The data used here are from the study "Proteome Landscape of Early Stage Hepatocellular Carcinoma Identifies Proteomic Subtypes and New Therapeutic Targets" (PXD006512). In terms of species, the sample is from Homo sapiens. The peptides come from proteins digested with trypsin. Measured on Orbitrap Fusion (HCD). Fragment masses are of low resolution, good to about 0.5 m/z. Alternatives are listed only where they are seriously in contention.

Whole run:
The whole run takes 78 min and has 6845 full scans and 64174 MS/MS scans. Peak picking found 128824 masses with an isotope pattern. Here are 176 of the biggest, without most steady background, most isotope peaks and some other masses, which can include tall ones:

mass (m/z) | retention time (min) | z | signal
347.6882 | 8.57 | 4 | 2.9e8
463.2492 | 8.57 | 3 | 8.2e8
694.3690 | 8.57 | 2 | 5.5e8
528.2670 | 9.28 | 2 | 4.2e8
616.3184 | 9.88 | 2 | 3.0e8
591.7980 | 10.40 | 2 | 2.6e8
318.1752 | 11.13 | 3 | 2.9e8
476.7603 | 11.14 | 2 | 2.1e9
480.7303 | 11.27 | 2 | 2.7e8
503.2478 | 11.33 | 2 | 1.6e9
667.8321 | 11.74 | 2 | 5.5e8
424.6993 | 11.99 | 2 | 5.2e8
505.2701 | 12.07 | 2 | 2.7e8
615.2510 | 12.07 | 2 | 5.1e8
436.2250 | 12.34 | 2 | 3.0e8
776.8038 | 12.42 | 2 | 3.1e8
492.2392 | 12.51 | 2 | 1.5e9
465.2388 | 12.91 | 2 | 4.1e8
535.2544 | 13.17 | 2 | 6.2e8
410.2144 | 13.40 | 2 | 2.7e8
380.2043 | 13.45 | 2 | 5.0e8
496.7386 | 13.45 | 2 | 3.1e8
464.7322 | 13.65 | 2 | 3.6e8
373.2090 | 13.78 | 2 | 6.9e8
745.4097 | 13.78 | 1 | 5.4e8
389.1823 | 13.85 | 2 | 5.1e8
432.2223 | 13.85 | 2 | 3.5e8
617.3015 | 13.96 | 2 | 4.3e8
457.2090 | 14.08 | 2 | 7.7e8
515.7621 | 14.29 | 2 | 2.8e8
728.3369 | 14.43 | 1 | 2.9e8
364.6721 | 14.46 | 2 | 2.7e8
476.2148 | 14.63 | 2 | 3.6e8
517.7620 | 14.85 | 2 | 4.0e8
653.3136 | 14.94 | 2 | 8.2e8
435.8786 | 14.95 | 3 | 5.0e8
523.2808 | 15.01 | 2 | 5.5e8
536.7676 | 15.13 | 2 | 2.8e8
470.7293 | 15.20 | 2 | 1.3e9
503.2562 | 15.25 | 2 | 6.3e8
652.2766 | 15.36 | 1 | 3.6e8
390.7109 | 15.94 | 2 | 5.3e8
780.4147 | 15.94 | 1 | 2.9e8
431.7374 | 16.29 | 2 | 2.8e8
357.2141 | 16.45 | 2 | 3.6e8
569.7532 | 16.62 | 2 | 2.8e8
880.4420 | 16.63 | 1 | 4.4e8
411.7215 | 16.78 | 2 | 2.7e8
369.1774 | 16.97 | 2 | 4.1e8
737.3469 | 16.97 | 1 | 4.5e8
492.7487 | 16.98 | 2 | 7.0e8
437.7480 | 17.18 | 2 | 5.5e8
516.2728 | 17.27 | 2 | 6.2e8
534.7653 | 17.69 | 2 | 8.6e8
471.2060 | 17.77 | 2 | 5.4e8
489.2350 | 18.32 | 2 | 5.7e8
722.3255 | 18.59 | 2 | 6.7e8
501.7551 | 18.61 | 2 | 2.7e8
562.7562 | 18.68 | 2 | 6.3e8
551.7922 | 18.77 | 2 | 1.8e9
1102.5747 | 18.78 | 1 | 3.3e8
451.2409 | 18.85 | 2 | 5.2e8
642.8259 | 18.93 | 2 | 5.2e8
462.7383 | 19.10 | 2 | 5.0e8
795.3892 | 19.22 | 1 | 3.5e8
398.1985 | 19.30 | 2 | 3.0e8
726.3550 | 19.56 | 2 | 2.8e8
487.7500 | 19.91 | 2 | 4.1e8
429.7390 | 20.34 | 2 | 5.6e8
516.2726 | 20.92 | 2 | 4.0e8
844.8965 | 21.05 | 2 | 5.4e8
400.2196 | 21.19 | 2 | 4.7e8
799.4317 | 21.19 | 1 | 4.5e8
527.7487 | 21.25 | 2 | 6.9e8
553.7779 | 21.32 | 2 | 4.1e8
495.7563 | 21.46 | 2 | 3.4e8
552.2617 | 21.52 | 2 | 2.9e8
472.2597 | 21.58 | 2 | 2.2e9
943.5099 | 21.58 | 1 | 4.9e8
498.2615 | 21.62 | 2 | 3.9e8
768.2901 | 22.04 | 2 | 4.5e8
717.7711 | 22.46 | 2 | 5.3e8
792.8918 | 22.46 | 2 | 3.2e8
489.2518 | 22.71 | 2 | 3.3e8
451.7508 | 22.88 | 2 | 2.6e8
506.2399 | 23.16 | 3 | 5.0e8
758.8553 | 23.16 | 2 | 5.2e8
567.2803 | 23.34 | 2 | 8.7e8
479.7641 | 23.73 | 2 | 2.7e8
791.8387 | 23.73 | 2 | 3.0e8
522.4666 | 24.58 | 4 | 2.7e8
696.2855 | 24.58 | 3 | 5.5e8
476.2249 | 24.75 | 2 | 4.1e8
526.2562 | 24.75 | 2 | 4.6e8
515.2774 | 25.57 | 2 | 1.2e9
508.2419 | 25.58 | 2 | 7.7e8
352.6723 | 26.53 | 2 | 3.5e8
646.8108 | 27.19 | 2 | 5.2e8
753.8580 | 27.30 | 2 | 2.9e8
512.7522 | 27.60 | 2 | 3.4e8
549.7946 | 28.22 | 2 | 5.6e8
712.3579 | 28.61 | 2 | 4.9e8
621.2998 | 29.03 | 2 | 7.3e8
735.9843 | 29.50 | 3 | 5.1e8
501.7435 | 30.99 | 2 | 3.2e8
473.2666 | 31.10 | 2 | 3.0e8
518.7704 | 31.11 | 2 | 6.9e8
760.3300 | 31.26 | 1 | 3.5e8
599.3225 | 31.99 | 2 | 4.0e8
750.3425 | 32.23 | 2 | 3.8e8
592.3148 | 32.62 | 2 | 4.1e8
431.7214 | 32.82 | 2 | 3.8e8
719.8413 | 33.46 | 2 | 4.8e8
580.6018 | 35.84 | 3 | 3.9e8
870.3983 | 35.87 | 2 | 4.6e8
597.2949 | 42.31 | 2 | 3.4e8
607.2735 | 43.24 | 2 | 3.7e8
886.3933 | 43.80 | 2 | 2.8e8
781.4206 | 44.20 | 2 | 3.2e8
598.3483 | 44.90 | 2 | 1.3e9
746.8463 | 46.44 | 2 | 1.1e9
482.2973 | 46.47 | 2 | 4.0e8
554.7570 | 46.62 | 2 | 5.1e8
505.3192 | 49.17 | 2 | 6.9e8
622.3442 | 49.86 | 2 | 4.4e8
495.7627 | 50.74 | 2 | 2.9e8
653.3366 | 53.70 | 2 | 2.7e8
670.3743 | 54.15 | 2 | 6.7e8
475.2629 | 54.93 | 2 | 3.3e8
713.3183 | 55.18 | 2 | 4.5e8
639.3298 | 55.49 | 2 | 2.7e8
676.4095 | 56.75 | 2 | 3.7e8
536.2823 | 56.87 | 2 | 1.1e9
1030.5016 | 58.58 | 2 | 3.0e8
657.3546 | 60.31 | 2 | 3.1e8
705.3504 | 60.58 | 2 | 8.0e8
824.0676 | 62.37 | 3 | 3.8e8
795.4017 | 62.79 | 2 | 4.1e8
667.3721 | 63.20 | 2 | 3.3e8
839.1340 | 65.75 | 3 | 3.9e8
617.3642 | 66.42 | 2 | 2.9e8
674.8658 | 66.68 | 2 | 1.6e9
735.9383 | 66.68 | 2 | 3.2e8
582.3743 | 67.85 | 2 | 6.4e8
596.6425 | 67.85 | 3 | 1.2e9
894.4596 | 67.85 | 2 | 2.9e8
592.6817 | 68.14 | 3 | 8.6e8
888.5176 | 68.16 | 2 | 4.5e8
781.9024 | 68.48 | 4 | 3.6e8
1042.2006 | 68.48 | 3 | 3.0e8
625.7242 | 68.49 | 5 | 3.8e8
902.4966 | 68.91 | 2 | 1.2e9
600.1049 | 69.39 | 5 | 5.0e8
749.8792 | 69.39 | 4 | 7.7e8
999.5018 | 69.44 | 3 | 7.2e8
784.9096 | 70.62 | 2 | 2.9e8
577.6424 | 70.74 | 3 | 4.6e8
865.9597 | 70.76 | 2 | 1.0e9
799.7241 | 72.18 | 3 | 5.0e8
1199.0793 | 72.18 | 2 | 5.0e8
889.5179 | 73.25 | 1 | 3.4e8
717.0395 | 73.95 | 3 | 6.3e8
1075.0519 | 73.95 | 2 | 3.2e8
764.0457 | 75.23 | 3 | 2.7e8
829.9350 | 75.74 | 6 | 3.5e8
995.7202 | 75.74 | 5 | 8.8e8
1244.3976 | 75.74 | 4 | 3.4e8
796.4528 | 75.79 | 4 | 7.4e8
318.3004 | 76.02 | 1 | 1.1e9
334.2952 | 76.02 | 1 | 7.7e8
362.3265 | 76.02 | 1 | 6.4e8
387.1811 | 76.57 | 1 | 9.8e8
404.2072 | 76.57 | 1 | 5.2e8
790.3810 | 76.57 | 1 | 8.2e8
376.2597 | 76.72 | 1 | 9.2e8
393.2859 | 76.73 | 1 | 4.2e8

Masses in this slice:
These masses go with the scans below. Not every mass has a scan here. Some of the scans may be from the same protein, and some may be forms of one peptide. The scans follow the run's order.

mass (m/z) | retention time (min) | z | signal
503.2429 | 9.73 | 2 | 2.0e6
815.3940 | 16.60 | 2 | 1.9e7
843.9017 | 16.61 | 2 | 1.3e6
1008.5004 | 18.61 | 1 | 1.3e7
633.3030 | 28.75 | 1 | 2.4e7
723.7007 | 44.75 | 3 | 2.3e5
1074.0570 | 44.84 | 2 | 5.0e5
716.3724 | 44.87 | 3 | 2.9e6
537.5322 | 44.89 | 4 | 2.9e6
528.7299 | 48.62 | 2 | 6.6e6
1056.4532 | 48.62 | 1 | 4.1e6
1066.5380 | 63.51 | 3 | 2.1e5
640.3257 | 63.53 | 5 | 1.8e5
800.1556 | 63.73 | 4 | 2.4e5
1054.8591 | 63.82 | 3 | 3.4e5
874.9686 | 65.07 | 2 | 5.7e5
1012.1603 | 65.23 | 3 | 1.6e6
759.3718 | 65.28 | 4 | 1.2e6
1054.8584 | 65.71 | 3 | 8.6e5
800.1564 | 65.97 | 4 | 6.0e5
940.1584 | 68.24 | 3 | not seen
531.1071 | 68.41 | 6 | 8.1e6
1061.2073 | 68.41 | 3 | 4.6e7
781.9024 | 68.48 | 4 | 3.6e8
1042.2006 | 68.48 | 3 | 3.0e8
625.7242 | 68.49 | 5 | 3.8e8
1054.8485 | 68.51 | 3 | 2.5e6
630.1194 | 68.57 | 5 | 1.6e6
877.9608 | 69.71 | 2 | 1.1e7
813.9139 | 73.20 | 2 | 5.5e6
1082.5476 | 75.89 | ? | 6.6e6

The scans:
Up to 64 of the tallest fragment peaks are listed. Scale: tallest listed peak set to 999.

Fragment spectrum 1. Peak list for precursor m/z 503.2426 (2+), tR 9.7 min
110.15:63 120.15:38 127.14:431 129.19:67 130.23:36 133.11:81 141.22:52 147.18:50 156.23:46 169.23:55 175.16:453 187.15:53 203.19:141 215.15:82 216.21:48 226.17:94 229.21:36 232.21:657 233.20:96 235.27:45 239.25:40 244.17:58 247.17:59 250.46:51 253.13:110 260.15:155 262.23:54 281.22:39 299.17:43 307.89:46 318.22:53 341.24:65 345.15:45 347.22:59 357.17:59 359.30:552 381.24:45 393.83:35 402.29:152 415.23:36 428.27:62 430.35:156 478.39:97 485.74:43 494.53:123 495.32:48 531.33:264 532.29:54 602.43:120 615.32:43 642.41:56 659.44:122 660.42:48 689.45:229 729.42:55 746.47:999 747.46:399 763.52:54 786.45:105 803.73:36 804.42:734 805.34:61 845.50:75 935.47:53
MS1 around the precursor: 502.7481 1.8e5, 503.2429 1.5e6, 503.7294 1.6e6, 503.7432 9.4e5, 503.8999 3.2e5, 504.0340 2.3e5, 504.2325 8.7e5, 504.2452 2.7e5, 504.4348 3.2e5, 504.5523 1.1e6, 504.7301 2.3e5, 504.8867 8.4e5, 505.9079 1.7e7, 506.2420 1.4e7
Peptide call: C[Carbamidomethyl]VSQEGVAR
How sure: 99%
Protein: Stabilin-1 (STAB1, Q9NY15)
What each peak is:
133.11: a1
175.16: y1
229.21: y2-NH3
232.21: a2
260.15: b2
345.15: y3
347.22: b3
402.29: y4
494.53: prec-H2O(2+)
531.33: y5
532.29: y5 isotope
642.41: y6-NH3
659.44: y6
660.42: y6 isotope
729.42: y7-NH3
746.47: y7
747.46: y7 isotope
845.50: y8

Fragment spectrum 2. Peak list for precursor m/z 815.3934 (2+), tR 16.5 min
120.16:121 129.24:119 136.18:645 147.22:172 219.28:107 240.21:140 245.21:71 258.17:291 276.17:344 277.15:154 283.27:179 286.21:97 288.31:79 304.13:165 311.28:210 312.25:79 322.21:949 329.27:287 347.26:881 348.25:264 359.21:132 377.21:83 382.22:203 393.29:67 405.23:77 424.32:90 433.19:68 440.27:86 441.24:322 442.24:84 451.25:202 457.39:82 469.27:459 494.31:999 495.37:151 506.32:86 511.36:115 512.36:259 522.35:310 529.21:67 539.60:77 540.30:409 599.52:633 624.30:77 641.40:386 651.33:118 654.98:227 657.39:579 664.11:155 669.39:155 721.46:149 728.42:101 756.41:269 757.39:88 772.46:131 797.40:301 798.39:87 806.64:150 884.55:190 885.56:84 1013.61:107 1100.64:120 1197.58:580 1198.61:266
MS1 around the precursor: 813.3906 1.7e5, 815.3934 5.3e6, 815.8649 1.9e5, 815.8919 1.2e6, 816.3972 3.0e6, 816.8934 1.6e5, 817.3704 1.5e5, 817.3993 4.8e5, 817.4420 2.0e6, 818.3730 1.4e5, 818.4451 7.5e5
Peptide call: STDEPSEKDALQPGR
How sure: 99%
Protein: Fructose-1,6-bisphosphatase 1 (FBP1, P09467)
What each peak is:
276.17: a3
286.21: b3-H2O
304.13: b3
311.28: y3-H2O
329.27: y3
405.23: a4
433.19: b4
440.27: y4-NH3
457.39: y4
512.36: b5-H2O
599.52: y11(2+)
624.30: y6-NH3
641.40: y6
651.33: b12(2+)
654.98: y12-H2O(2+)
664.11: y12(2+)
721.46: y13(2+)
728.42: b14(2+) or b7-H2O
756.41: y7
757.39: y7 isotope
806.64: prec-H2O(2+)
884.55: y8
885.56: y8 isotope
1013.61: y9
1100.64: y10
1197.58: y11
1198.61: y11 isotope

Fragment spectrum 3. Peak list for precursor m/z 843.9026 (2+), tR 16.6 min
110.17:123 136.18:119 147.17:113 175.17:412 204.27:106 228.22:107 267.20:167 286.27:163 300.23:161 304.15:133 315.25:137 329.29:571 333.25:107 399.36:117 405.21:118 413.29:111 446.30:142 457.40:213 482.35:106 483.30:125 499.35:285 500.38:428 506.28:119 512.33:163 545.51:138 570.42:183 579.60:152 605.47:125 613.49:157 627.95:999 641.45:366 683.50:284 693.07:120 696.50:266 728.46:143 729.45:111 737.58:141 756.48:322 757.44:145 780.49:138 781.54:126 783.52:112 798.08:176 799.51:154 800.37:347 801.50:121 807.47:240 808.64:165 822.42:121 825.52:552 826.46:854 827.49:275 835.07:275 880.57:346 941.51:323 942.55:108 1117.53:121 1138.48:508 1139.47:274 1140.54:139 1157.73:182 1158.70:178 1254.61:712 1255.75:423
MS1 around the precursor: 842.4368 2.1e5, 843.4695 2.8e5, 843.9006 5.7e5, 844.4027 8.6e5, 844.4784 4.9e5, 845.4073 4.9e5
Against scan 2, this peptide measures about 57.02 Da heavier. Recurring here: scan 2's b3, y3, y4, y6 and y7. Moved by the same mass, divided by the ion's charge: scan 2's y8 to 941.51, y10 to 1157.73, y11 to 1254.61, y11(2+) to 627.95.
Peptide call: STDEPSEK[Carbamidomethyl]DALQPGR
How sure: 75%
Alternatives: something else - 25%
Protein: Fructose-1,6-bisphosphatase 1 (FBP1, P09467), if the peptide is right
What each peak is:
175.17: y1
286.27: b3-H2O
304.15: b3
329.29: y3
405.21: a4
457.40: y4
512.33: b5-H2O
570.42: y5
579.60: y10(2+)
627.95: y11(2+)
641.45: y6
728.46: b13(2+) or b7-H2O
756.48: y7
757.44: y7 isotope
800.37: y14(2+)
835.07: prec-H2O(2+)
941.51: y8
942.55: y8 isotope
1117.53: b10
1157.73: y10
1254.61: y11
1255.75: y11 isotope

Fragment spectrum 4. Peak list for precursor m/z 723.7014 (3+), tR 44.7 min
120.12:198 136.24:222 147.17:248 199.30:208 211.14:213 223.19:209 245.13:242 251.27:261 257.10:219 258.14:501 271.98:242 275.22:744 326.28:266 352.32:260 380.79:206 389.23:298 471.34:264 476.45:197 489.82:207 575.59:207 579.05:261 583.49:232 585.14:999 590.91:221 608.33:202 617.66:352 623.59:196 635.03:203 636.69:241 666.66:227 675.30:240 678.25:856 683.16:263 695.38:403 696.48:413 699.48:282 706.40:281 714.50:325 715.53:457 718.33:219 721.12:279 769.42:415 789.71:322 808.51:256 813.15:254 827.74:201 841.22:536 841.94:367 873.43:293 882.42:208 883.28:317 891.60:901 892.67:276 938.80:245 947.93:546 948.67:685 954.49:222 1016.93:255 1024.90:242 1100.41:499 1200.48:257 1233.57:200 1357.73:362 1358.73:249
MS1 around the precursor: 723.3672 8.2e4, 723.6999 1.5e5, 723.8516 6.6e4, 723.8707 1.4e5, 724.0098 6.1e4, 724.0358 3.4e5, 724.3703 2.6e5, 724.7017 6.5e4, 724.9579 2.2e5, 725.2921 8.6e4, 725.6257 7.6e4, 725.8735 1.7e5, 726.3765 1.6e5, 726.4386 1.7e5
Peptide call: HHITPLLSAVYEGHVSC[Carbamidomethyl]VK plus a sodium ion in place of a proton (+21.982 Da), site not determined
How sure: 90%
Protein: Myotrophin (MTPN, P58546)
What each peak is:
136.24: immonium Y
147.17: y1
245.13: b4(2+)
257.10: b2-H2O
275.22: b2
389.23: y3-NH3
471.34: b4-H2O
675.30: b18(3+)
678.25: y18(3+)
699.48: b6
721.12: b13(2+)
789.71: b14(2+)
841.22: y15(2+)
882.42: b16(2+) or y16-H2O(2+)
891.60: y16(2+)
947.93: y17(2+)
1016.93: y18(2+)
1100.41: y9
1357.73: y12
1358.73: y12 isotope

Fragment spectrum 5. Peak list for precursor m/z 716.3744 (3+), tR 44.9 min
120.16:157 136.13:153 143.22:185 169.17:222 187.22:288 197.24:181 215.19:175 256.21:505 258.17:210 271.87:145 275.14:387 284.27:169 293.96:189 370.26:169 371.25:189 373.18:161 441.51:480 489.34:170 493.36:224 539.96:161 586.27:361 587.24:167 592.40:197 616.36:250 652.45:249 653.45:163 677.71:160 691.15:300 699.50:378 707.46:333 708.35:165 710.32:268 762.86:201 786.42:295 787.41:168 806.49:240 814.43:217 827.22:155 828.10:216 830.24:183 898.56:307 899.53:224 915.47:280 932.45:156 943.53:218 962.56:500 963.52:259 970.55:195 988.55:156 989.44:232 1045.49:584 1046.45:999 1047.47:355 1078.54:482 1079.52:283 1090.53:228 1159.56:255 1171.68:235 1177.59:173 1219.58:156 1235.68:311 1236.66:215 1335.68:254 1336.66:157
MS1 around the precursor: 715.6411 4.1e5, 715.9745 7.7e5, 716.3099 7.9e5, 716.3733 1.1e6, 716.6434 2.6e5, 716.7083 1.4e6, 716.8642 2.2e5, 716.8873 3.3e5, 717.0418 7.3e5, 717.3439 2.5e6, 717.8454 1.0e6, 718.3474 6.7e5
Against scan 4, the neutral mass is about 21.98 Da lighter. Recurring here: that scan's b2 and b6. Shifted by that mass, divided by the ion's charge: scan 4's y9 to 1078.54, y12 to 1335.68, y15(2+) to 830.24.
Peptide call: HHITPLLSAVYEGHVSC[Carbamidomethyl]VK
How sure: 99%
Protein: Myotrophin (MTPN, P58546)
What each peak is:
136.13: immonium Y
275.14: b2
293.96: b5(2+)
370.26: b3-H2O
489.34: b4
493.36: y4
539.96: y9(2+)
586.27: b5
587.24: b5 isotope
592.40: y5
699.50: b6
786.42: y7
787.41: y7 isotope
828.10: b15(2+)
830.24: y15(2+)
915.47: y8
970.55: b9
1078.54: y9
1079.52: y9 isotope
1159.56: y10-H2O
1177.59: y10
1335.68: y12
1336.66: y12 isotope

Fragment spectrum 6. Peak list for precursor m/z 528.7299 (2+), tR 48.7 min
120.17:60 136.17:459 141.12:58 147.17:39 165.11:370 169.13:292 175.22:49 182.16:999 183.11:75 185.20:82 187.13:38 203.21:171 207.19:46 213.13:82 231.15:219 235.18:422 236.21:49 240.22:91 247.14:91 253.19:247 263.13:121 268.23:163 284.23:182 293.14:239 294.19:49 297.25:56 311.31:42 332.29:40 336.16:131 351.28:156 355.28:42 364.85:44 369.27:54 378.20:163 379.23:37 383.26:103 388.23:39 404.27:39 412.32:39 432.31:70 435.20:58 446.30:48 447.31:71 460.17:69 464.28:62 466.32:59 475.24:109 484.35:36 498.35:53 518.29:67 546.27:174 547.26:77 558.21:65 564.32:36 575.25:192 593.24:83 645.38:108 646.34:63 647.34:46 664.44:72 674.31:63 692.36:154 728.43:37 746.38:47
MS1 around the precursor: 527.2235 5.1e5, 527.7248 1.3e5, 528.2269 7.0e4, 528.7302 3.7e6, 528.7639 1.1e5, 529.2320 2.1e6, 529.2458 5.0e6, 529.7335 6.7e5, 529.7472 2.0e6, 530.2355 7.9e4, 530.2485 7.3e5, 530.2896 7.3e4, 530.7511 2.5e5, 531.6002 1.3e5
Peptide call: DFDPAVTEY
How sure: 99%
Protein: Fructose-1,6-bisphosphatase 1 (FBP1, P09467)
What each peak is:
120.17: immonium F
136.17: immonium Y
165.11: y1-NH3
182.16: y1
235.18: a2
263.13: b2
293.14: y2-H2O
311.31: y2
378.20: b3
379.23: b3 isotope
412.32: y3
475.24: b4
518.29: a5
546.27: b5
547.26: b5 isotope
564.32: y5-H2O
645.38: b6
728.43: b7-H2O
746.38: b7

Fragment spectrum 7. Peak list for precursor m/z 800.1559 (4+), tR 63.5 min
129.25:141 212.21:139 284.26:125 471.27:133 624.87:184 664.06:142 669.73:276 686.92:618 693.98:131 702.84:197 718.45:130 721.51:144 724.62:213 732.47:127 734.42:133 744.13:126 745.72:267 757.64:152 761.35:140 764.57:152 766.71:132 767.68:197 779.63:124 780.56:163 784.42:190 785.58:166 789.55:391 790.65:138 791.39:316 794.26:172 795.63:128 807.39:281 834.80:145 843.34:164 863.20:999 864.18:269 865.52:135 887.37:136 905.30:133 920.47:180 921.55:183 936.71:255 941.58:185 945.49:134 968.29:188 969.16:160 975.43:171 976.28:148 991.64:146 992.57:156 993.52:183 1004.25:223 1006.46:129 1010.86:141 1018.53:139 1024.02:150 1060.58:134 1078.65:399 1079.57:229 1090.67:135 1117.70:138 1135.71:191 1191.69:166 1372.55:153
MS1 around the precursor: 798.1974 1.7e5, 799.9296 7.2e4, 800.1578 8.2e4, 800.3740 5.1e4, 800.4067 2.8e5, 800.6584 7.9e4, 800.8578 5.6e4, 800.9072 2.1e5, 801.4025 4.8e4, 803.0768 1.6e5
Peptide call: K[Carbamidomethyl]VADALTNAVAHVDDM[Oxidation]PNALSALSDLHAHK
How sure: 55%
Alternatives: KVAD[Carbamidomethyl]ALTNAVAHVDDM[Oxidation]PNALSALSDLHAHK - 15%; something else - 30%
The peaks do not settle the modification site.
Protein: Hemoglobin subunit alpha (HBA1, P69905) (or a close relative), if the peptide is right
What each peak is (best match):
284.26: y2
471.27: b4
624.87: b12(2+)
780.56: b15-H2O(2+)
789.55: b15(2+)
807.39: y7
863.20: b16(2+)
920.47: y8
941.58: b9
975.43: y18(2+)
991.64: y9
1004.25: b19(2+)
1060.58: b20(2+) or y10-H2O
1078.65: y10
1191.69: y11

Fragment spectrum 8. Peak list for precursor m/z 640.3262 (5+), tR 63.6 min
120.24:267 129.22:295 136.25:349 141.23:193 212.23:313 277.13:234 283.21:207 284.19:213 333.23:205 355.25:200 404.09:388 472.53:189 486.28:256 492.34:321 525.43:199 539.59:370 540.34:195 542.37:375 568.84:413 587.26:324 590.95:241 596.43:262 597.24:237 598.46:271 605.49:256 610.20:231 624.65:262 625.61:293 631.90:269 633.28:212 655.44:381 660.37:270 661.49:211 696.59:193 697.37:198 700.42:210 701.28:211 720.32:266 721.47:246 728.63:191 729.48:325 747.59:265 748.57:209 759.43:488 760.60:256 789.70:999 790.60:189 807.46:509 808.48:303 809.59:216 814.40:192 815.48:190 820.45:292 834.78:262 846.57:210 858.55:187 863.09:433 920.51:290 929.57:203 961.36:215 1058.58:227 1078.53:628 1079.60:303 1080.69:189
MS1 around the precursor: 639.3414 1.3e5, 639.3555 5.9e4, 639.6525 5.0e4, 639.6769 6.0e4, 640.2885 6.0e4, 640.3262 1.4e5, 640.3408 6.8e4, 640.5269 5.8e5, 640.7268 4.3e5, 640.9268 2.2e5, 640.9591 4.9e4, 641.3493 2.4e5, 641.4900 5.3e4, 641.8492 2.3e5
Peptide call: K[Carbamidomethyl]VADALTNAVAHVDDM[Oxidation]PNALSALSDLHAHK
How sure: 60%
Alternatives: KVAD[Carbamidomethyl]ALTNAVAHVDDM[Oxidation]PNALSALSDLHAHK - 10%; something else - 30%
The peaks do not settle the modification site.
Protein: Hemoglobin subunit alpha (HBA1, P69905) (or a close relative), if the peptide is right
What each peak is (best match):
284.19: y2
355.25: y3
492.34: y4
542.37: b5
596.43: y11(2+)
605.49: y5
631.90: y12(2+)
655.44: b6
720.32: y6 or y20(3+)
789.70: b15(2+)
807.46: y7
808.48: y7 isotope
863.09: b16(2+)
920.51: y8
1078.53: y10

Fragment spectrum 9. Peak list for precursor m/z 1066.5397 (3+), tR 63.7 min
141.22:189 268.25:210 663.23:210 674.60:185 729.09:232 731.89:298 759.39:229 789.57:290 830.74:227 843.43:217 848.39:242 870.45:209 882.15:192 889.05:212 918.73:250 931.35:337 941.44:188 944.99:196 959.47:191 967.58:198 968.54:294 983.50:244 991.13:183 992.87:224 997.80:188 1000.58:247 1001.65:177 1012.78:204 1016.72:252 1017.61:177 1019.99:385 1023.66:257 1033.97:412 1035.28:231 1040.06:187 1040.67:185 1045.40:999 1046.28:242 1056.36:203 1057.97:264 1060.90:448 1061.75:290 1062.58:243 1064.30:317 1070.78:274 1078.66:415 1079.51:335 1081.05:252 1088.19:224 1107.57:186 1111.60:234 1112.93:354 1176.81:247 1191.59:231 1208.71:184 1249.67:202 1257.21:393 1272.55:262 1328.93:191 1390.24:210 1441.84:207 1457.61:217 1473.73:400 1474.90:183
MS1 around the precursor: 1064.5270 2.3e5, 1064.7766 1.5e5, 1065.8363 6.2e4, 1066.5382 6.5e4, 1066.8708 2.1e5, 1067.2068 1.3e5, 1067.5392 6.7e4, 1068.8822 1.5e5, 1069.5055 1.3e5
Peptide call: K[Carbamidomethyl]VADALTNAVAHVDDM[Oxidation]PNALSALSDLHAHK
How sure: 75%
Alternatives: something else - 25%
Protein: Hemoglobin subunit alpha (HBA1, P69905) (or a close relative), if the peptide is right
What each peak is:
268.25: b2-NH3
674.60: b13(2+)
731.89: b14(2+)
789.57: b15(2+)
870.45: b8
941.44: b9
959.47: b18-H2O(2+)
968.54: b18(2+)
1040.67: b10
1078.66: y10
1111.60: b11
1191.59: y11
1272.55: y24(2+)
1328.93: y25(2+)
1457.61: y28(2+) or b28(2+)
1473.73: y14
1474.90: y14 isotope

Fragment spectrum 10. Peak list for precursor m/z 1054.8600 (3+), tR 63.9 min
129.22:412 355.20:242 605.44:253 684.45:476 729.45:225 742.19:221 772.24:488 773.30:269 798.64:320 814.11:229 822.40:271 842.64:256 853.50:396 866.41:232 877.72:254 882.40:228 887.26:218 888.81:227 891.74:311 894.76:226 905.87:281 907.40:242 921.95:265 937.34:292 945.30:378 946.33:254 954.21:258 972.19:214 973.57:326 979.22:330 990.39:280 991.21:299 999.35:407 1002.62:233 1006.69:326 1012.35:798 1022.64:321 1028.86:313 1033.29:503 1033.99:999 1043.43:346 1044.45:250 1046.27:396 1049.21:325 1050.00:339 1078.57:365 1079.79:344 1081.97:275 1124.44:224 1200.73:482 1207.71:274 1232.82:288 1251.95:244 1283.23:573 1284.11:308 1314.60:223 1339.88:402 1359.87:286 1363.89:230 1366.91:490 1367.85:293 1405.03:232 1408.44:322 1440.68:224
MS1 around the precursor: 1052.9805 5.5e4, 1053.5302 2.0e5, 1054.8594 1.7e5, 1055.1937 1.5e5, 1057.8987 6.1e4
Peptide call: KVADALTNAVAHVDDM[Oxidation]PNALSALSDLHAHK with a sodium ion in place of a proton (+21.982 Da) (unlocalised)
How sure: 40%
Alternatives: something else - 60%
Protein: Hemoglobin subunit alpha (HBA1, P69905) (or a close relative), if the peptide is right
What each peak is:
129.22: y1-H2O
355.20: y3
605.44: y5
772.24: b15(2+)
822.40: y23(3+)
853.50: b25(3+)
866.41: b9-H2O
937.34: y17(2+)
979.22: y28(3+)
1012.35: y29(3+)
1043.43: b20(2+)
1049.21: prec-H2O(3+)
1078.57: y10
1232.82: y23(2+)
1283.23: y24(2+)
1339.88: y25(2+)
1405.03: b27(2+)
1440.68: b28(2+)

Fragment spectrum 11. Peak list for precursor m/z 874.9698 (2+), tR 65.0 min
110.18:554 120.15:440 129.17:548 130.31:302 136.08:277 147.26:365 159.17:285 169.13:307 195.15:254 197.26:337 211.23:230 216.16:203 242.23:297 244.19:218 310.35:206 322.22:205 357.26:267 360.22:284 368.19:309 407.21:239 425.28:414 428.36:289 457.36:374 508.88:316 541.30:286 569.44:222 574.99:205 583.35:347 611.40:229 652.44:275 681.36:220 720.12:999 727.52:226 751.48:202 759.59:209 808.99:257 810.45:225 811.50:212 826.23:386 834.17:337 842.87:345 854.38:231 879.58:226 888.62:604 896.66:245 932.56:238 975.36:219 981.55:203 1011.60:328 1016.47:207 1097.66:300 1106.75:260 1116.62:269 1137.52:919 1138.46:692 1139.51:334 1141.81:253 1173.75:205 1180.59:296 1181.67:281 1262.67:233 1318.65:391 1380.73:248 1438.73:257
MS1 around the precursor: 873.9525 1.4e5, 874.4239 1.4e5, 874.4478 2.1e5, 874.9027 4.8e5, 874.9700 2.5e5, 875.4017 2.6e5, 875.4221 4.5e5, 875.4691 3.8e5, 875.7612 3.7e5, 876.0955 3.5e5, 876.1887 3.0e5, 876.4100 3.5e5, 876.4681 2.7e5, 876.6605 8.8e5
Peptide call: KLDVLSNDLVMNM[Oxidation]LK
How sure: 80%
Alternatives: KLDVLSNDLVM[Oxidation]NMLK - 10%
The peaks do not settle the modification site.
Protein: Fructose-1,6-bisphosphatase 1 (FBP1, P09467)
What each peak is (best match):
129.17: y1-H2O
147.26: y1
242.23: b2
357.26: b3
407.21: y3
428.36: a4
541.30: a5
569.44: b5
652.44: y5
751.48: y6
981.55: b9-NH3
1097.66: b10
1180.59: y10

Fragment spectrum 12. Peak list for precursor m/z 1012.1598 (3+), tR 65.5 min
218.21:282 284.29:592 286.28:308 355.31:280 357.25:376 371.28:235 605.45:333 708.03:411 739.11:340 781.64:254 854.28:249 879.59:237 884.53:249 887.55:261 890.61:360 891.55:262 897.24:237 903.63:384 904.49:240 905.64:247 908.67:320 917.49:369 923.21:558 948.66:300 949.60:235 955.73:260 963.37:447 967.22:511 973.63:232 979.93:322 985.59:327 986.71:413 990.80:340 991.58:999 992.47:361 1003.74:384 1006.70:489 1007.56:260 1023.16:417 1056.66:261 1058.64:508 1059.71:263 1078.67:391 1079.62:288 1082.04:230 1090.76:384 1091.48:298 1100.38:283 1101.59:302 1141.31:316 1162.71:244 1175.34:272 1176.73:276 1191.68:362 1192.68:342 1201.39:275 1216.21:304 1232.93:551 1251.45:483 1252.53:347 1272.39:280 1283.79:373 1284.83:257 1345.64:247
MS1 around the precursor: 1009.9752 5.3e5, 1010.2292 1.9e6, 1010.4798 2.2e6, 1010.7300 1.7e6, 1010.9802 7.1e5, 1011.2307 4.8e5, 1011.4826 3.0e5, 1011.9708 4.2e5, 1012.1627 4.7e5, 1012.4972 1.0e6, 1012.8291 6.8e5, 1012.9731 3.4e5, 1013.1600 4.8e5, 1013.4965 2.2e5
Peptide call: VADALTNAVAHVDDM[Oxidation]PNALSALSDLHAHK with a sodium ion in place of a proton (+21.982 Da); the site is not settled
How sure: 90%
Protein: Hemoglobin subunit alpha (HBA1, P69905) (or a close relative)
What each peak is:
284.29: y2
286.28: b3
355.31: y3
357.25: b4
605.45: y5
708.03: b14(2+)
781.64: b15(2+)
879.59: y16(2+)
917.49: y26(3+)
955.73: y27(3+)
973.63: y9-H2O
986.71: y18(2+)
991.58: y9
992.47: y9 isotope
1078.67: y10
1079.62: y10 isotope
1090.76: y20(2+)
1162.71: b12
1191.68: y11
1192.68: y11 isotope
1232.93: y23(2+)
1272.39: b25(2+)

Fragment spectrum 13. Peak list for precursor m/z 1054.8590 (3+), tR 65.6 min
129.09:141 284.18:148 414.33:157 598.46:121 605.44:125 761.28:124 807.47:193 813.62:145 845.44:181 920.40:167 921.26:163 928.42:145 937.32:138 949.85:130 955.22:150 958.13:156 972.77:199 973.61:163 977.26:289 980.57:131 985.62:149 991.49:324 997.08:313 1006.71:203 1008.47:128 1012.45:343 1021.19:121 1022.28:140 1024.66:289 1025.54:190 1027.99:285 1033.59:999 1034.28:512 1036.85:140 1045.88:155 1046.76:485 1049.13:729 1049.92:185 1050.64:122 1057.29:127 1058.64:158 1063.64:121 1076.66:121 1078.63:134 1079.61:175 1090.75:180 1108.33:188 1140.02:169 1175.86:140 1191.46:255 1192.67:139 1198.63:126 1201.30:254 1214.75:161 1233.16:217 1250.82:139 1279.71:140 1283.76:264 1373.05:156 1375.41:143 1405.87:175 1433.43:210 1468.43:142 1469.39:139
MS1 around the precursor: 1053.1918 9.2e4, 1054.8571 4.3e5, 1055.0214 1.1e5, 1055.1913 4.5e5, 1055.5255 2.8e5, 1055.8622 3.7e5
Relative to scan 12, this peptide measures about 128.10 Da heavier. Recurring here: that scan's y2, y5, y9, y10 and y20(2+). Moved by the same mass, divided by the ion's charge: scan 12's b3 to 414.33 (b4 here), b15(2+) to 845.44 (b16(2+) here).
Peptide call: KVADALTNAVAHVDDM[Oxidation]PNALSALSDLHAHK with a sodium ion in place of a proton (+21.982 Da) (unlocalised)
How sure: 90%
Protein: Hemoglobin subunit alpha (HBA1, P69905) (or a close relative)
What each peak is:
129.09: y1-H2O
284.18: y2
414.33: b4
598.46: b6
605.44: y5
807.47: y7
845.44: b16(2+)
920.40: y8
991.49: y9
1012.45: y29(3+)
1034.28: b20-H2O(2+)
1049.13: prec-H2O(3+)
1078.63: y10
1090.75: y20(2+)
1140.02: y21(2+)
1175.86: y22(2+)
1191.46: y11 or b12
1279.71: b25(2+)
1375.41: y26(2+)
1405.87: b14
1468.43: y28(2+)

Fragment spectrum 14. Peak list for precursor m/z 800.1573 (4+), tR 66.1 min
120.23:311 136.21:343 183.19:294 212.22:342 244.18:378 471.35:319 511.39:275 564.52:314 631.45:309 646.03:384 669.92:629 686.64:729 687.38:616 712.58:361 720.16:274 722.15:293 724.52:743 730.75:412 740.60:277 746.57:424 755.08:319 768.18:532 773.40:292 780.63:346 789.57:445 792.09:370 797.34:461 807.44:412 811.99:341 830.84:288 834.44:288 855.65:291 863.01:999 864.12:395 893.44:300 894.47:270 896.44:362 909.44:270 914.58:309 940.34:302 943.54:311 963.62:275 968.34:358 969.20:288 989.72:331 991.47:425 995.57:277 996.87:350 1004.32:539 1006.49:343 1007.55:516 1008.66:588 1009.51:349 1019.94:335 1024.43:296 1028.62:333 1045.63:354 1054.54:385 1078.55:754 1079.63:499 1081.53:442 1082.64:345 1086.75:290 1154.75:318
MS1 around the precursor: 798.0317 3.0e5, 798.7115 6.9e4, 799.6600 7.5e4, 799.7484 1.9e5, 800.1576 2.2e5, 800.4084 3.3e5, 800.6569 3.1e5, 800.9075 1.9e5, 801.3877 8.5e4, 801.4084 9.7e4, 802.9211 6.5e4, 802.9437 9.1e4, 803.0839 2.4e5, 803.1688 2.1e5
Peptide call: K[Carbamidomethyl]VADALTNAVAHVDDM[Oxidation]PNALSALSDLHAHK
How sure: 30%
Alternatives: KVADALTNAVAH[Carbamidomethyl]VDDM[Oxidation]PNALSALSDLHAHK - 5%; something else - 65%
The peaks do not settle the modification site.
Protein: Hemoglobin subunit alpha (HBA1, P69905) (or a close relative), if the peptide is right
What each peak is (best match):
471.35: b4 or b9(2+)
669.92: b19(3+)
720.16: y20(3+) or y6
789.57: b15(2+)
807.44: y7
863.01: b16(2+)
968.34: b18(2+)
991.47: y9
1004.32: b19(2+)
1078.55: y10

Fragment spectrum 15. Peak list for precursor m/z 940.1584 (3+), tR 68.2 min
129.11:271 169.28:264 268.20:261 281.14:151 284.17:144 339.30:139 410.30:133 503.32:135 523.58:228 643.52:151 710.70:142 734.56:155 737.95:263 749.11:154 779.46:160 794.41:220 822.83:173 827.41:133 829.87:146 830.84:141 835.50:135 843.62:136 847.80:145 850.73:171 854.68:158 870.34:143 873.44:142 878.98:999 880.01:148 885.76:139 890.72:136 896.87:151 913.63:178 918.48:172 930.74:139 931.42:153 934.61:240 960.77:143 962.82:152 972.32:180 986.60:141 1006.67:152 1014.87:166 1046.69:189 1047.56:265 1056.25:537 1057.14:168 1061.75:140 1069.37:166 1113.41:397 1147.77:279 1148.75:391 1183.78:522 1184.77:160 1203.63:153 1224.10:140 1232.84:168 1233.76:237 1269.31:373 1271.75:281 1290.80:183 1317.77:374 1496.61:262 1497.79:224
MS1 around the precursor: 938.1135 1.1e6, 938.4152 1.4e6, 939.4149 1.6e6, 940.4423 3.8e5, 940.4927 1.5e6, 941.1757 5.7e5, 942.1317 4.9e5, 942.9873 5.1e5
Peptide call: no confident match

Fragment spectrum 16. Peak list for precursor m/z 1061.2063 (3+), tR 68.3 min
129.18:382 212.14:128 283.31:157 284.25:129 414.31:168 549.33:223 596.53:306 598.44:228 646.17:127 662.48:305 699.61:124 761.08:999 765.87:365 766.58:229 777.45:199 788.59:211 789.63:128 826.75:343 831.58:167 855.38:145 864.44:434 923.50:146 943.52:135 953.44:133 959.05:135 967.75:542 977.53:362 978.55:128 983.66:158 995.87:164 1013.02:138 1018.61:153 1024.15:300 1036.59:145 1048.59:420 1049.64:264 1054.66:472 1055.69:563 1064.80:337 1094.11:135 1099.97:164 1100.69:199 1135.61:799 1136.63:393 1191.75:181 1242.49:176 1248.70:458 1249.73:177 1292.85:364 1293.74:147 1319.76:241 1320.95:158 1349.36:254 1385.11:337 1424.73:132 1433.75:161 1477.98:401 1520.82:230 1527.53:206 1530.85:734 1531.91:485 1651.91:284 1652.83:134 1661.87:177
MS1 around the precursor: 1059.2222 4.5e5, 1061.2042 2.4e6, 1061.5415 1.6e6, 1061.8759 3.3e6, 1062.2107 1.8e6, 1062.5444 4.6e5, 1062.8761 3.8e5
Relative to scan 13, the neutral mass is about 19.04 Da heavier. Shared peaks include that scan's b4, b6 and y2. Moved by the same mass, divided by the ion's charge: scan 13's y20(2+) to 1099.97, y26(2+) to 1385.11, y28(2+) to 1477.98, y29(3+) to 1018.61.
Peptide call: KVADALTNAVAHVDDMPNALSALSDLH[Carbamidomethyl]AHK
How sure: 65%
Alternatives: KVADALTNAVAHVDDMPNALSALSDLHAH[Carbamidomethyl]K - 5%; something else - 30%
The peaks do not settle the modification site.
Protein: Hemoglobin subunit alpha (HBA1, P69905) (or a close relative), if the peptide is right
What each peak is (best match):
129.18: y1-H2O
284.25: y2
414.31: b4
549.33: y4
596.53: b12(2+)
598.44: b6
646.17: b13(2+)
662.48: y5
761.08: b15(2+)
765.87: y14(2+)
777.45: y6
826.75: b16(2+)
831.58: y15(2+)
864.44: y7
943.52: b27(3+)
967.75: b19(2+)
977.53: y8
978.55: y8 isotope
983.66: b10
995.87: y18(2+)
1018.61: y29(3+)
1024.15: b20(2+)
1036.59: b11-H2O
1048.59: y9
1049.64: y9 isotope
1054.66: b11
1064.80: y19(2+)
1094.11: b22-H2O(2+)
1099.97: y20(2+)
1135.61: y10
1136.63: y10 isotope
1191.75: b12
1242.49: y23(2+)
1248.70: y11
1249.73: y11 isotope
1292.85: y24(2+)
1319.76: y12
1320.95: y12 isotope
1349.36: y25(2+)
1385.11: y26(2+)
1433.75: y13
1477.98: y28(2+)
1520.82: b15
1527.53: y29(2+)
1530.85: y14
1531.91: y14 isotope
1651.91: b16
1652.83: b16 isotope
1661.87: y15

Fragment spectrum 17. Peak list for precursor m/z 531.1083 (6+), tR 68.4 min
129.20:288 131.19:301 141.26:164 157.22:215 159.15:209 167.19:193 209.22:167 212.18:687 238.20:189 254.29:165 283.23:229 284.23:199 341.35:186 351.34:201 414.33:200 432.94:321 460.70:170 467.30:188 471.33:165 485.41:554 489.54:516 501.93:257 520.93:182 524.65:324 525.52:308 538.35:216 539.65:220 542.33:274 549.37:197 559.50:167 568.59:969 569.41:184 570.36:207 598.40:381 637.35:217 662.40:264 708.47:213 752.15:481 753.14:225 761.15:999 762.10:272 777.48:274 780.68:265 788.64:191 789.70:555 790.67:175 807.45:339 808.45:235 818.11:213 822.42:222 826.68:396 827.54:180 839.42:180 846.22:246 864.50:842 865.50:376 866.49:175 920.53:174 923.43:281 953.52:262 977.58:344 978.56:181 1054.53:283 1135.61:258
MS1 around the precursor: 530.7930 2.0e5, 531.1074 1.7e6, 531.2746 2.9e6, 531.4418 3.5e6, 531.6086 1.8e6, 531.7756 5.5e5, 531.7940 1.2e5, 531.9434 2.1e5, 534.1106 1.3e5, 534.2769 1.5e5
Peptide call: KVADALTNAVAHVDDMPNALSALSDLH[Carbamidomethyl]AHK
How sure: 40%
Alternatives: KVADALTNAVAHVDDMPNALSALSDLHAH[Carbamidomethyl]K - 25%; KVADALTNAVAHVDDMPNALSALSDLHAHK[Carbamidomethyl] - 5%; something else - 30%
The peaks do not settle the modification site.
Protein: Hemoglobin subunit alpha (HBA1, P69905) (or a close relative), if the peptide is right
What each peak is (best match):
129.20: y1-H2O
284.23: y2
414.33: b4
432.94: y7(2+)
467.30: b5-H2O
485.41: b5
489.54: y8(2+)
549.37: y4
568.59: y10(2+)
598.40: b6
662.40: y5
752.15: b15-H2O(2+)
761.15: b15(2+)
777.48: y6
826.68: b16(2+)
864.50: y7
865.50: y7 isotope
977.58: y8
978.56: y8 isotope
1054.53: b11
1135.61: y10

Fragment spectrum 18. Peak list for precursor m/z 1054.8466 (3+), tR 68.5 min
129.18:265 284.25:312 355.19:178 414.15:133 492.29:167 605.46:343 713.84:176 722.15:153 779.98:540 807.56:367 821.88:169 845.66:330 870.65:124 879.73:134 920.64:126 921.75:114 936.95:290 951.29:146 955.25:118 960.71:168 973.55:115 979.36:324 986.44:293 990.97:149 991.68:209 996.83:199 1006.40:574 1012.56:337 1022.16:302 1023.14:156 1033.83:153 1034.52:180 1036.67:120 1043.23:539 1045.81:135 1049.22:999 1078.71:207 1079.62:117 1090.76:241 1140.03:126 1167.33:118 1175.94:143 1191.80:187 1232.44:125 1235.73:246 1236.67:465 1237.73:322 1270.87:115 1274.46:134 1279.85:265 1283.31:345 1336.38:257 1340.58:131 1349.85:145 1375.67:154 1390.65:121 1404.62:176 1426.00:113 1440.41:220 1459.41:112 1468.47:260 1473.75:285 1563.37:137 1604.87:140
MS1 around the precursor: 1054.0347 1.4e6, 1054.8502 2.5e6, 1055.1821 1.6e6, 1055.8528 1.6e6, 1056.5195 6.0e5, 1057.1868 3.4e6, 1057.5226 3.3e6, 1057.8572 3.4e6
Same precursor as scan 13, but 3 min later. A modification may sit on another residue here, which would move the fragments between the two sites. Shared peaks include that scan's y8, y9, y10, y20(2+), y21(2+), y22(2+), y28(2+) and y29(3+).
Peptide call: KVADALTNAVAHVDDMPNALSALSDLHAHK with a calcium ion in place of two protons (+37.947 Da); the site is not settled
How sure: 90%
Protein: Hemoglobin subunit alpha (HBA1, P69905) (or a close relative)
What each peak is:
129.18: y1-H2O
284.25: y2
355.19: y3
414.15: b4
492.29: y4
605.46: y5
779.98: b15(2+)
807.56: y7
845.66: b16(2+)
870.65: y16-H2O(2+)
879.73: y16(2+)
920.64: y8
936.95: y17(2+) or b27(3+)
951.29: b18(2+)
960.71: b28(3+)
979.36: y28(3+)
986.44: y18(2+) or b19(2+)
991.68: y9
1006.40: b29(3+)
1012.56: y29(3+)
1036.67: b11-H2O
1043.23: b20(2+)
1049.22: prec-H2O(3+)
1078.71: y10
1079.62: y10 isotope
1090.76: y20(2+)
1140.03: y21(2+)
1175.94: y22(2+)
1191.80: y11 or b12
1270.87: b25-H2O(2+)
1279.85: b25(2+)
1283.31: y24(2+)
1336.38: b26(2+)
1404.62: b27(2+)
1440.41: b28(2+)
1459.41: y28-H2O(2+)
1468.47: y28(2+)
1473.75: y14
1604.87: y15

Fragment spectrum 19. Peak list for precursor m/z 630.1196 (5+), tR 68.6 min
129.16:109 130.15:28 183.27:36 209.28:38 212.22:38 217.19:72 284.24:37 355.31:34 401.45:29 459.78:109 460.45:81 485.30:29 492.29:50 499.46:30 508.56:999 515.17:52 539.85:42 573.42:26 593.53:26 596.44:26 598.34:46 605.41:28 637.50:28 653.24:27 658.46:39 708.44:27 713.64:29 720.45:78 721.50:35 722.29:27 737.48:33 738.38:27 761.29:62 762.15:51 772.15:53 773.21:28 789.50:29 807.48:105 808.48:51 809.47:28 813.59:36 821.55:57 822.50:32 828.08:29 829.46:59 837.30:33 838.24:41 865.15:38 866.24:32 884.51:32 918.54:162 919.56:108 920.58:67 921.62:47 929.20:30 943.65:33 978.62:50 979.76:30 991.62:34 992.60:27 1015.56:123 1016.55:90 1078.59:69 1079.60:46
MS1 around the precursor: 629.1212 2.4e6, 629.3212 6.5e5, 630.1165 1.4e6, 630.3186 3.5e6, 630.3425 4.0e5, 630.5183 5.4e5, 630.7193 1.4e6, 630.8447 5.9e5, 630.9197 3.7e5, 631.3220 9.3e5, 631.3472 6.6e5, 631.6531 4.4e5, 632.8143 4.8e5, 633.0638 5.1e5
Against scan 13, this peptide measures about 15.99 Da lighter. Recurring here: that scan's b6, y2, y5, y7 and y9.
Peptide call: KVADALTNAVAHVDDMPNALSALSDLHAHK with a sodium ion in place of a proton (+21.982 Da); the site is not settled
How sure: 90%
Protein: Hemoglobin subunit alpha (HBA1, P69905) (or a close relative)
What each peak is:
129.16: y1-H2O
284.24: y2
355.31: y3
485.30: b5
492.29: y4
598.34: b6
605.41: y5
720.45: y6
721.50: y6 isotope
807.48: y7
808.48: y7 isotope
813.59: b8
884.51: b9
991.62: y9
992.60: y9 isotope

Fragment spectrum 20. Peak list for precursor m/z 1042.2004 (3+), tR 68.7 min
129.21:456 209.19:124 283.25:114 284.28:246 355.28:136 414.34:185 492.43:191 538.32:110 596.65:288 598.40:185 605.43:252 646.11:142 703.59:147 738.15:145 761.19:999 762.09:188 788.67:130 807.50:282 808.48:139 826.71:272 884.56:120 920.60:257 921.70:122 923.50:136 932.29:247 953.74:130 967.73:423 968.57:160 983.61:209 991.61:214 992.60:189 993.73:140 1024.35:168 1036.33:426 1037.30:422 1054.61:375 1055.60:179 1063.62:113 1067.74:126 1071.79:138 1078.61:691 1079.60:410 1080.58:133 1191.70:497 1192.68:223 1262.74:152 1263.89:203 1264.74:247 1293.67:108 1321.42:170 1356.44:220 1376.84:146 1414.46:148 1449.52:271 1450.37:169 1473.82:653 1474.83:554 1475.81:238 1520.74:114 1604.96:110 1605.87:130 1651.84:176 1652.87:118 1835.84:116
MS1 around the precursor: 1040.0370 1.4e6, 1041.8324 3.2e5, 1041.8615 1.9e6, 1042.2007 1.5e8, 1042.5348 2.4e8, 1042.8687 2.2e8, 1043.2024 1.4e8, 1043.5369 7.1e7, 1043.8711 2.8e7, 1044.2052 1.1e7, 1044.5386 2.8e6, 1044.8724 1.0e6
Against scan 19, this peptide measures about 21.98 Da lighter. Shared peaks include scan 19's b6, b9, y2, y3, y5, y7 and y9.
Peptide call: KVADALTNAVAHVDDMPNALSALSDLHAHK
How sure: 99%
Protein: Hemoglobin subunit alpha (HBA1, P69905) (or a close relative)
What each peak is:
129.21: y1-H2O
284.28: y2
355.28: y3
414.34: b4
492.43: b10(2+) or y4
596.65: b12(2+) or y11(2+)
598.40: b6
605.43: y5
646.11: b13(2+)
703.59: b14(2+)
761.19: b15(2+)
807.50: y7
808.48: y7 isotope
826.71: b16(2+)
884.56: b9
920.60: y8
921.70: y8 isotope
932.29: b18(2+)
967.73: y18(2+) or b19(2+)
983.61: b10
991.61: y9
1024.35: b20(2+)
1054.61: b11
1055.60: b11 isotope
1067.74: b21(2+)
1071.79: y20(2+)
1078.61: y10
1079.60: y10 isotope
1191.70: y11 or b12
1262.74: y12
1356.44: y26(2+)
1376.84: y13
1449.52: y28(2+)
1473.82: y14
1474.83: y14 isotope
1520.74: b15
1604.96: y15
1605.87: y15 isotope
1651.84: b16
1652.87: b16 isotope

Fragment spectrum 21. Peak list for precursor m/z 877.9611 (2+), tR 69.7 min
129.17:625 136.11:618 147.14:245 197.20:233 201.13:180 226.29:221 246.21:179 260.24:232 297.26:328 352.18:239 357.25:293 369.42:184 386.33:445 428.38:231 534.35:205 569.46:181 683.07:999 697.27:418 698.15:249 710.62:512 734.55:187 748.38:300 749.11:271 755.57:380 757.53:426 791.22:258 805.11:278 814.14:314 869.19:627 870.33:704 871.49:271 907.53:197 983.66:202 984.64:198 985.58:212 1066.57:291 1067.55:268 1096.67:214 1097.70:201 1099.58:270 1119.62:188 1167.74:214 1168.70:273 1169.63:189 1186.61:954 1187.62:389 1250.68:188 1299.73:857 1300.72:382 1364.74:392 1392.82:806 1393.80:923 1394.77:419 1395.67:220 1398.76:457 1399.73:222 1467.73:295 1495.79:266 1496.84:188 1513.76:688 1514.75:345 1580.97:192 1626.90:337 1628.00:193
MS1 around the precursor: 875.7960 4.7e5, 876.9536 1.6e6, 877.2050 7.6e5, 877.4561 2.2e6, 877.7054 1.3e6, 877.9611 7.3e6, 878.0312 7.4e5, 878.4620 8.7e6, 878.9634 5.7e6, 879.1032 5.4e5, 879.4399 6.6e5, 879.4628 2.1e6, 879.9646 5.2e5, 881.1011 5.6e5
Peptide call: KLDVLSNDLVMNMLK with a sodium ion in place of a proton (+21.982 Da); the site is not settled
How sure: 90%
Protein: Fructose-1,6-bisphosphatase 1 (FBP1, P09467)
What each peak is:
129.17: y1-H2O
147.14: y1
260.24: y2
357.25: b3
428.38: a4
569.46: b5
683.07: b12(2+)
748.38: b13(2+) or y13-H2O(2+)
757.53: y13(2+)
805.11: b14(2+) or y14-H2O(2+)
814.14: y14(2+)
869.19: prec-H2O(2+)
907.53: b8
985.58: y8
1099.58: y9
1119.62: b10
1186.61: y10
1187.62: y10 isotope
1250.68: b11
1299.73: y11
1300.72: y11 isotope
1364.74: b12
1398.76: y12
1399.73: y12 isotope
1495.79: b13
1496.84: b13 isotope
1513.76: y13
1514.75: y13 isotope
1626.90: y14
1628.00: y14 isotope

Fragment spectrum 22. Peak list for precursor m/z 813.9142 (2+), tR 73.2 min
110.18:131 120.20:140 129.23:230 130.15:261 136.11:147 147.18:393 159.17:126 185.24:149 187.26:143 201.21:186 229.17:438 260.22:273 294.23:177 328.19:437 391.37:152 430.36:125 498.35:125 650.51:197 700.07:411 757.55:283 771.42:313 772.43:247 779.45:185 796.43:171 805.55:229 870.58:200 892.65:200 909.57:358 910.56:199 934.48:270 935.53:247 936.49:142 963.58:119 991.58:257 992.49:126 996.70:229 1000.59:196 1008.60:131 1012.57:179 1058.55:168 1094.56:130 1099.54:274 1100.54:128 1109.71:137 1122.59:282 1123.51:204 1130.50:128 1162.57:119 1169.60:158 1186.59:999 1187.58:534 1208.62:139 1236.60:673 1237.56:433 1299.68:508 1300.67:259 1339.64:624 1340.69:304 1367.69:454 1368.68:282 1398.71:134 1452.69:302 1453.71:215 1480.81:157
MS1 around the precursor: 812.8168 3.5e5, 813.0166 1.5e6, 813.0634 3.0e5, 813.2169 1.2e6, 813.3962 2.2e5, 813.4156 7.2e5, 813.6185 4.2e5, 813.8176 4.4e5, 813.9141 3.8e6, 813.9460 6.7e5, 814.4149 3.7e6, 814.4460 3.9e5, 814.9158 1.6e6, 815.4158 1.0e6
Relative to scan 21, the neutral mass is about 128.09 Da lighter. Shared peaks include that scan's y1, y2, y9, y10, y11, y12 and y13(2+). Shifted by that mass: scan 21's b3 to 229.17 (b2 here), b8 to 779.45 (b7 here), b10 to 991.58 (b9 here), b11 to 1122.59 (b10 here), b12 to 1236.60 (b11 here).
Peptide call: LDVLSNDLVMNMLK plus a sodium ion in place of a proton (+21.982 Da), site not determined
How sure: 90%
Protein: Fructose-1,6-bisphosphatase 1 (FBP1, P09467)
What each peak is:
129.23: y1-H2O
130.15: y1-NH3
147.18: y1
201.21: a2
229.17: b2
260.22: y2
328.19: b3
391.37: y3
650.51: y11(2+)
700.07: y12(2+)
757.55: y13(2+)
779.45: b7
963.58: a9
991.58: b9
992.49: b9 isotope
1094.56: a10
1099.54: y9
1100.54: y9 isotope
1122.59: b10
1123.51: b10 isotope
1169.60: y10-NH3
1186.59: y10
1187.58: y10 isotope
1208.62: a11
1236.60: b11
1237.56: b11 isotope
1299.68: y11
1300.67: y11 isotope
1367.69: b12
1368.68: b12 isotope
1398.71: y12
1480.81: b13

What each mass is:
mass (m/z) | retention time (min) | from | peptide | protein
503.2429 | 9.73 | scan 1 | C[Carbamidomethyl]VSQEGVAR | STAB1
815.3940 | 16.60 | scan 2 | STDEPSEKDALQPGR | FBP1
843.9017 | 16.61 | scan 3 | STDEPSEK[Carbamidomethyl]DALQPGR (uncertain) | FBP1, if the peptide is right
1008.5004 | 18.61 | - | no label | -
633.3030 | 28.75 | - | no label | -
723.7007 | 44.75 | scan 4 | HHITPLLSAVYEGHVSC[Carbamidomethyl]VK with a sodium ion in place of a proton (+21.982 Da); the site is not settled | MTPN
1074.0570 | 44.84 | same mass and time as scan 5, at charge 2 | HHITPLLSAVYEGHVSC[Carbamidomethyl]VK | MTPN
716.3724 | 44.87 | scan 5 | HHITPLLSAVYEGHVSC[Carbamidomethyl]VK | MTPN
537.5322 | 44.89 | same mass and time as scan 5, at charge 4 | HHITPLLSAVYEGHVSC[Carbamidomethyl]VK | MTPN
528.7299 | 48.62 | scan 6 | DFDPAVTEY | FBP1
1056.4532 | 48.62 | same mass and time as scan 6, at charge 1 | DFDPAVTEY | FBP1
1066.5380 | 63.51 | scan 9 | K[Carbamidomethyl]VADALTNAVAHVDDM[Oxidation]PNALSALSDLHAHK (uncertain) | HBA1 (or a close relative), if the peptide is right
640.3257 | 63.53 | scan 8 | K[Carbamidomethyl]VADALTNAVAHVDDM[Oxidation]PNALSALSDLHAHK (uncertain) | HBA1 (or a close relative), if the peptide is right
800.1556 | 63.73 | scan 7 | K[Carbamidomethyl]VADALTNAVAHVDDM[Oxidation]PNALSALSDLHAHK (uncertain) | HBA1 (or a close relative), if the peptide is right
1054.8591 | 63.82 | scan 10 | KVADALTNAVAHVDDM[Oxidation]PNALSALSDLHAHK, carrying a sodium ion in place of a proton (+21.982 Da) at an undetermined site (only a guess) | HBA1 (or a close relative), if the peptide is right
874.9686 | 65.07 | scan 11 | KLDVLSNDLVMNM[Oxidation]LK (site uncertain) | FBP1
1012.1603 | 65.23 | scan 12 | VADALTNAVAHVDDM[Oxidation]PNALSALSDLHAHK plus a sodium ion in place of a proton (+21.982 Da), site not determined | HBA1 (or a close relative)
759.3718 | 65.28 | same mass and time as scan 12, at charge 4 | VADALTNAVAHVDDM[Oxidation]PNALSALSDLHAHK with a sodium ion in place of a proton (+21.982 Da) (unlocalised) | HBA1 (or a close relative)
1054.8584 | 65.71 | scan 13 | KVADALTNAVAHVDDM[Oxidation]PNALSALSDLHAHK, carrying a sodium ion in place of a proton (+21.982 Da) at an undetermined site | HBA1 (or a close relative)
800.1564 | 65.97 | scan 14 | K[Carbamidomethyl]VADALTNAVAHVDDM[Oxidation]PNALSALSDLHAHK (only a guess) | HBA1 (or a close relative), if the peptide is right
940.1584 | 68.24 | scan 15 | no label | -
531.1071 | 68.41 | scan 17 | KVADALTNAVAHVDDMPNALSALSDLH[Carbamidomethyl]AHK (only a guess) | HBA1 (or a close relative), if the peptide is right
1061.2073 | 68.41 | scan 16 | KVADALTNAVAHVDDMPNALSALSDLH[Carbamidomethyl]AHK (uncertain) | HBA1 (or a close relative), if the peptide is right
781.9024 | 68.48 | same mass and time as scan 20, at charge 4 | KVADALTNAVAHVDDMPNALSALSDLHAHK | HBA1 (or a close relative)
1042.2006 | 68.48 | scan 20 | KVADALTNAVAHVDDMPNALSALSDLHAHK | HBA1 (or a close relative)
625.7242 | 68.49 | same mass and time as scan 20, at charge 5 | KVADALTNAVAHVDDMPNALSALSDLHAHK | HBA1 (or a close relative)
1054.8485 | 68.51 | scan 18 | KVADALTNAVAHVDDMPNALSALSDLHAHK + a calcium ion in place of two protons (+37.947 Da) (site open) | HBA1 (or a close relative)
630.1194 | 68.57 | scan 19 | KVADALTNAVAHVDDMPNALSALSDLHAHK, carrying a sodium ion in place of a proton (+21.982 Da) at an undetermined site | HBA1 (or a close relative)
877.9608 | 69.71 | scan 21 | KLDVLSNDLVMNMLK, carrying a sodium ion in place of a proton (+21.982 Da) at an undetermined site | FBP1
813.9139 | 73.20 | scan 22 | LDVLSNDLVMNMLK plus a sodium ion in place of a proton (+21.982 Da), site not determined | FBP1
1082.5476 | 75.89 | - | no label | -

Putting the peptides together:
- Scans 2, 6, 11, 21 and 22: 4 peptides of Fructose-1,6-bisphosphatase 1 (FBP1, P09467). These scans cover residues 73-87, 144-158 and 219-227 of its 338 residues. Scan 3 may belong here too.
- Scans 12, 13, 18, 19 and 20: 2 peptides of Hemoglobin subunit alpha (HBA1, P69905). These scans cover residues 62-91 of its 142 residues. Scans 7, 8, 9, 10, 14, 16 and 17 may belong here too.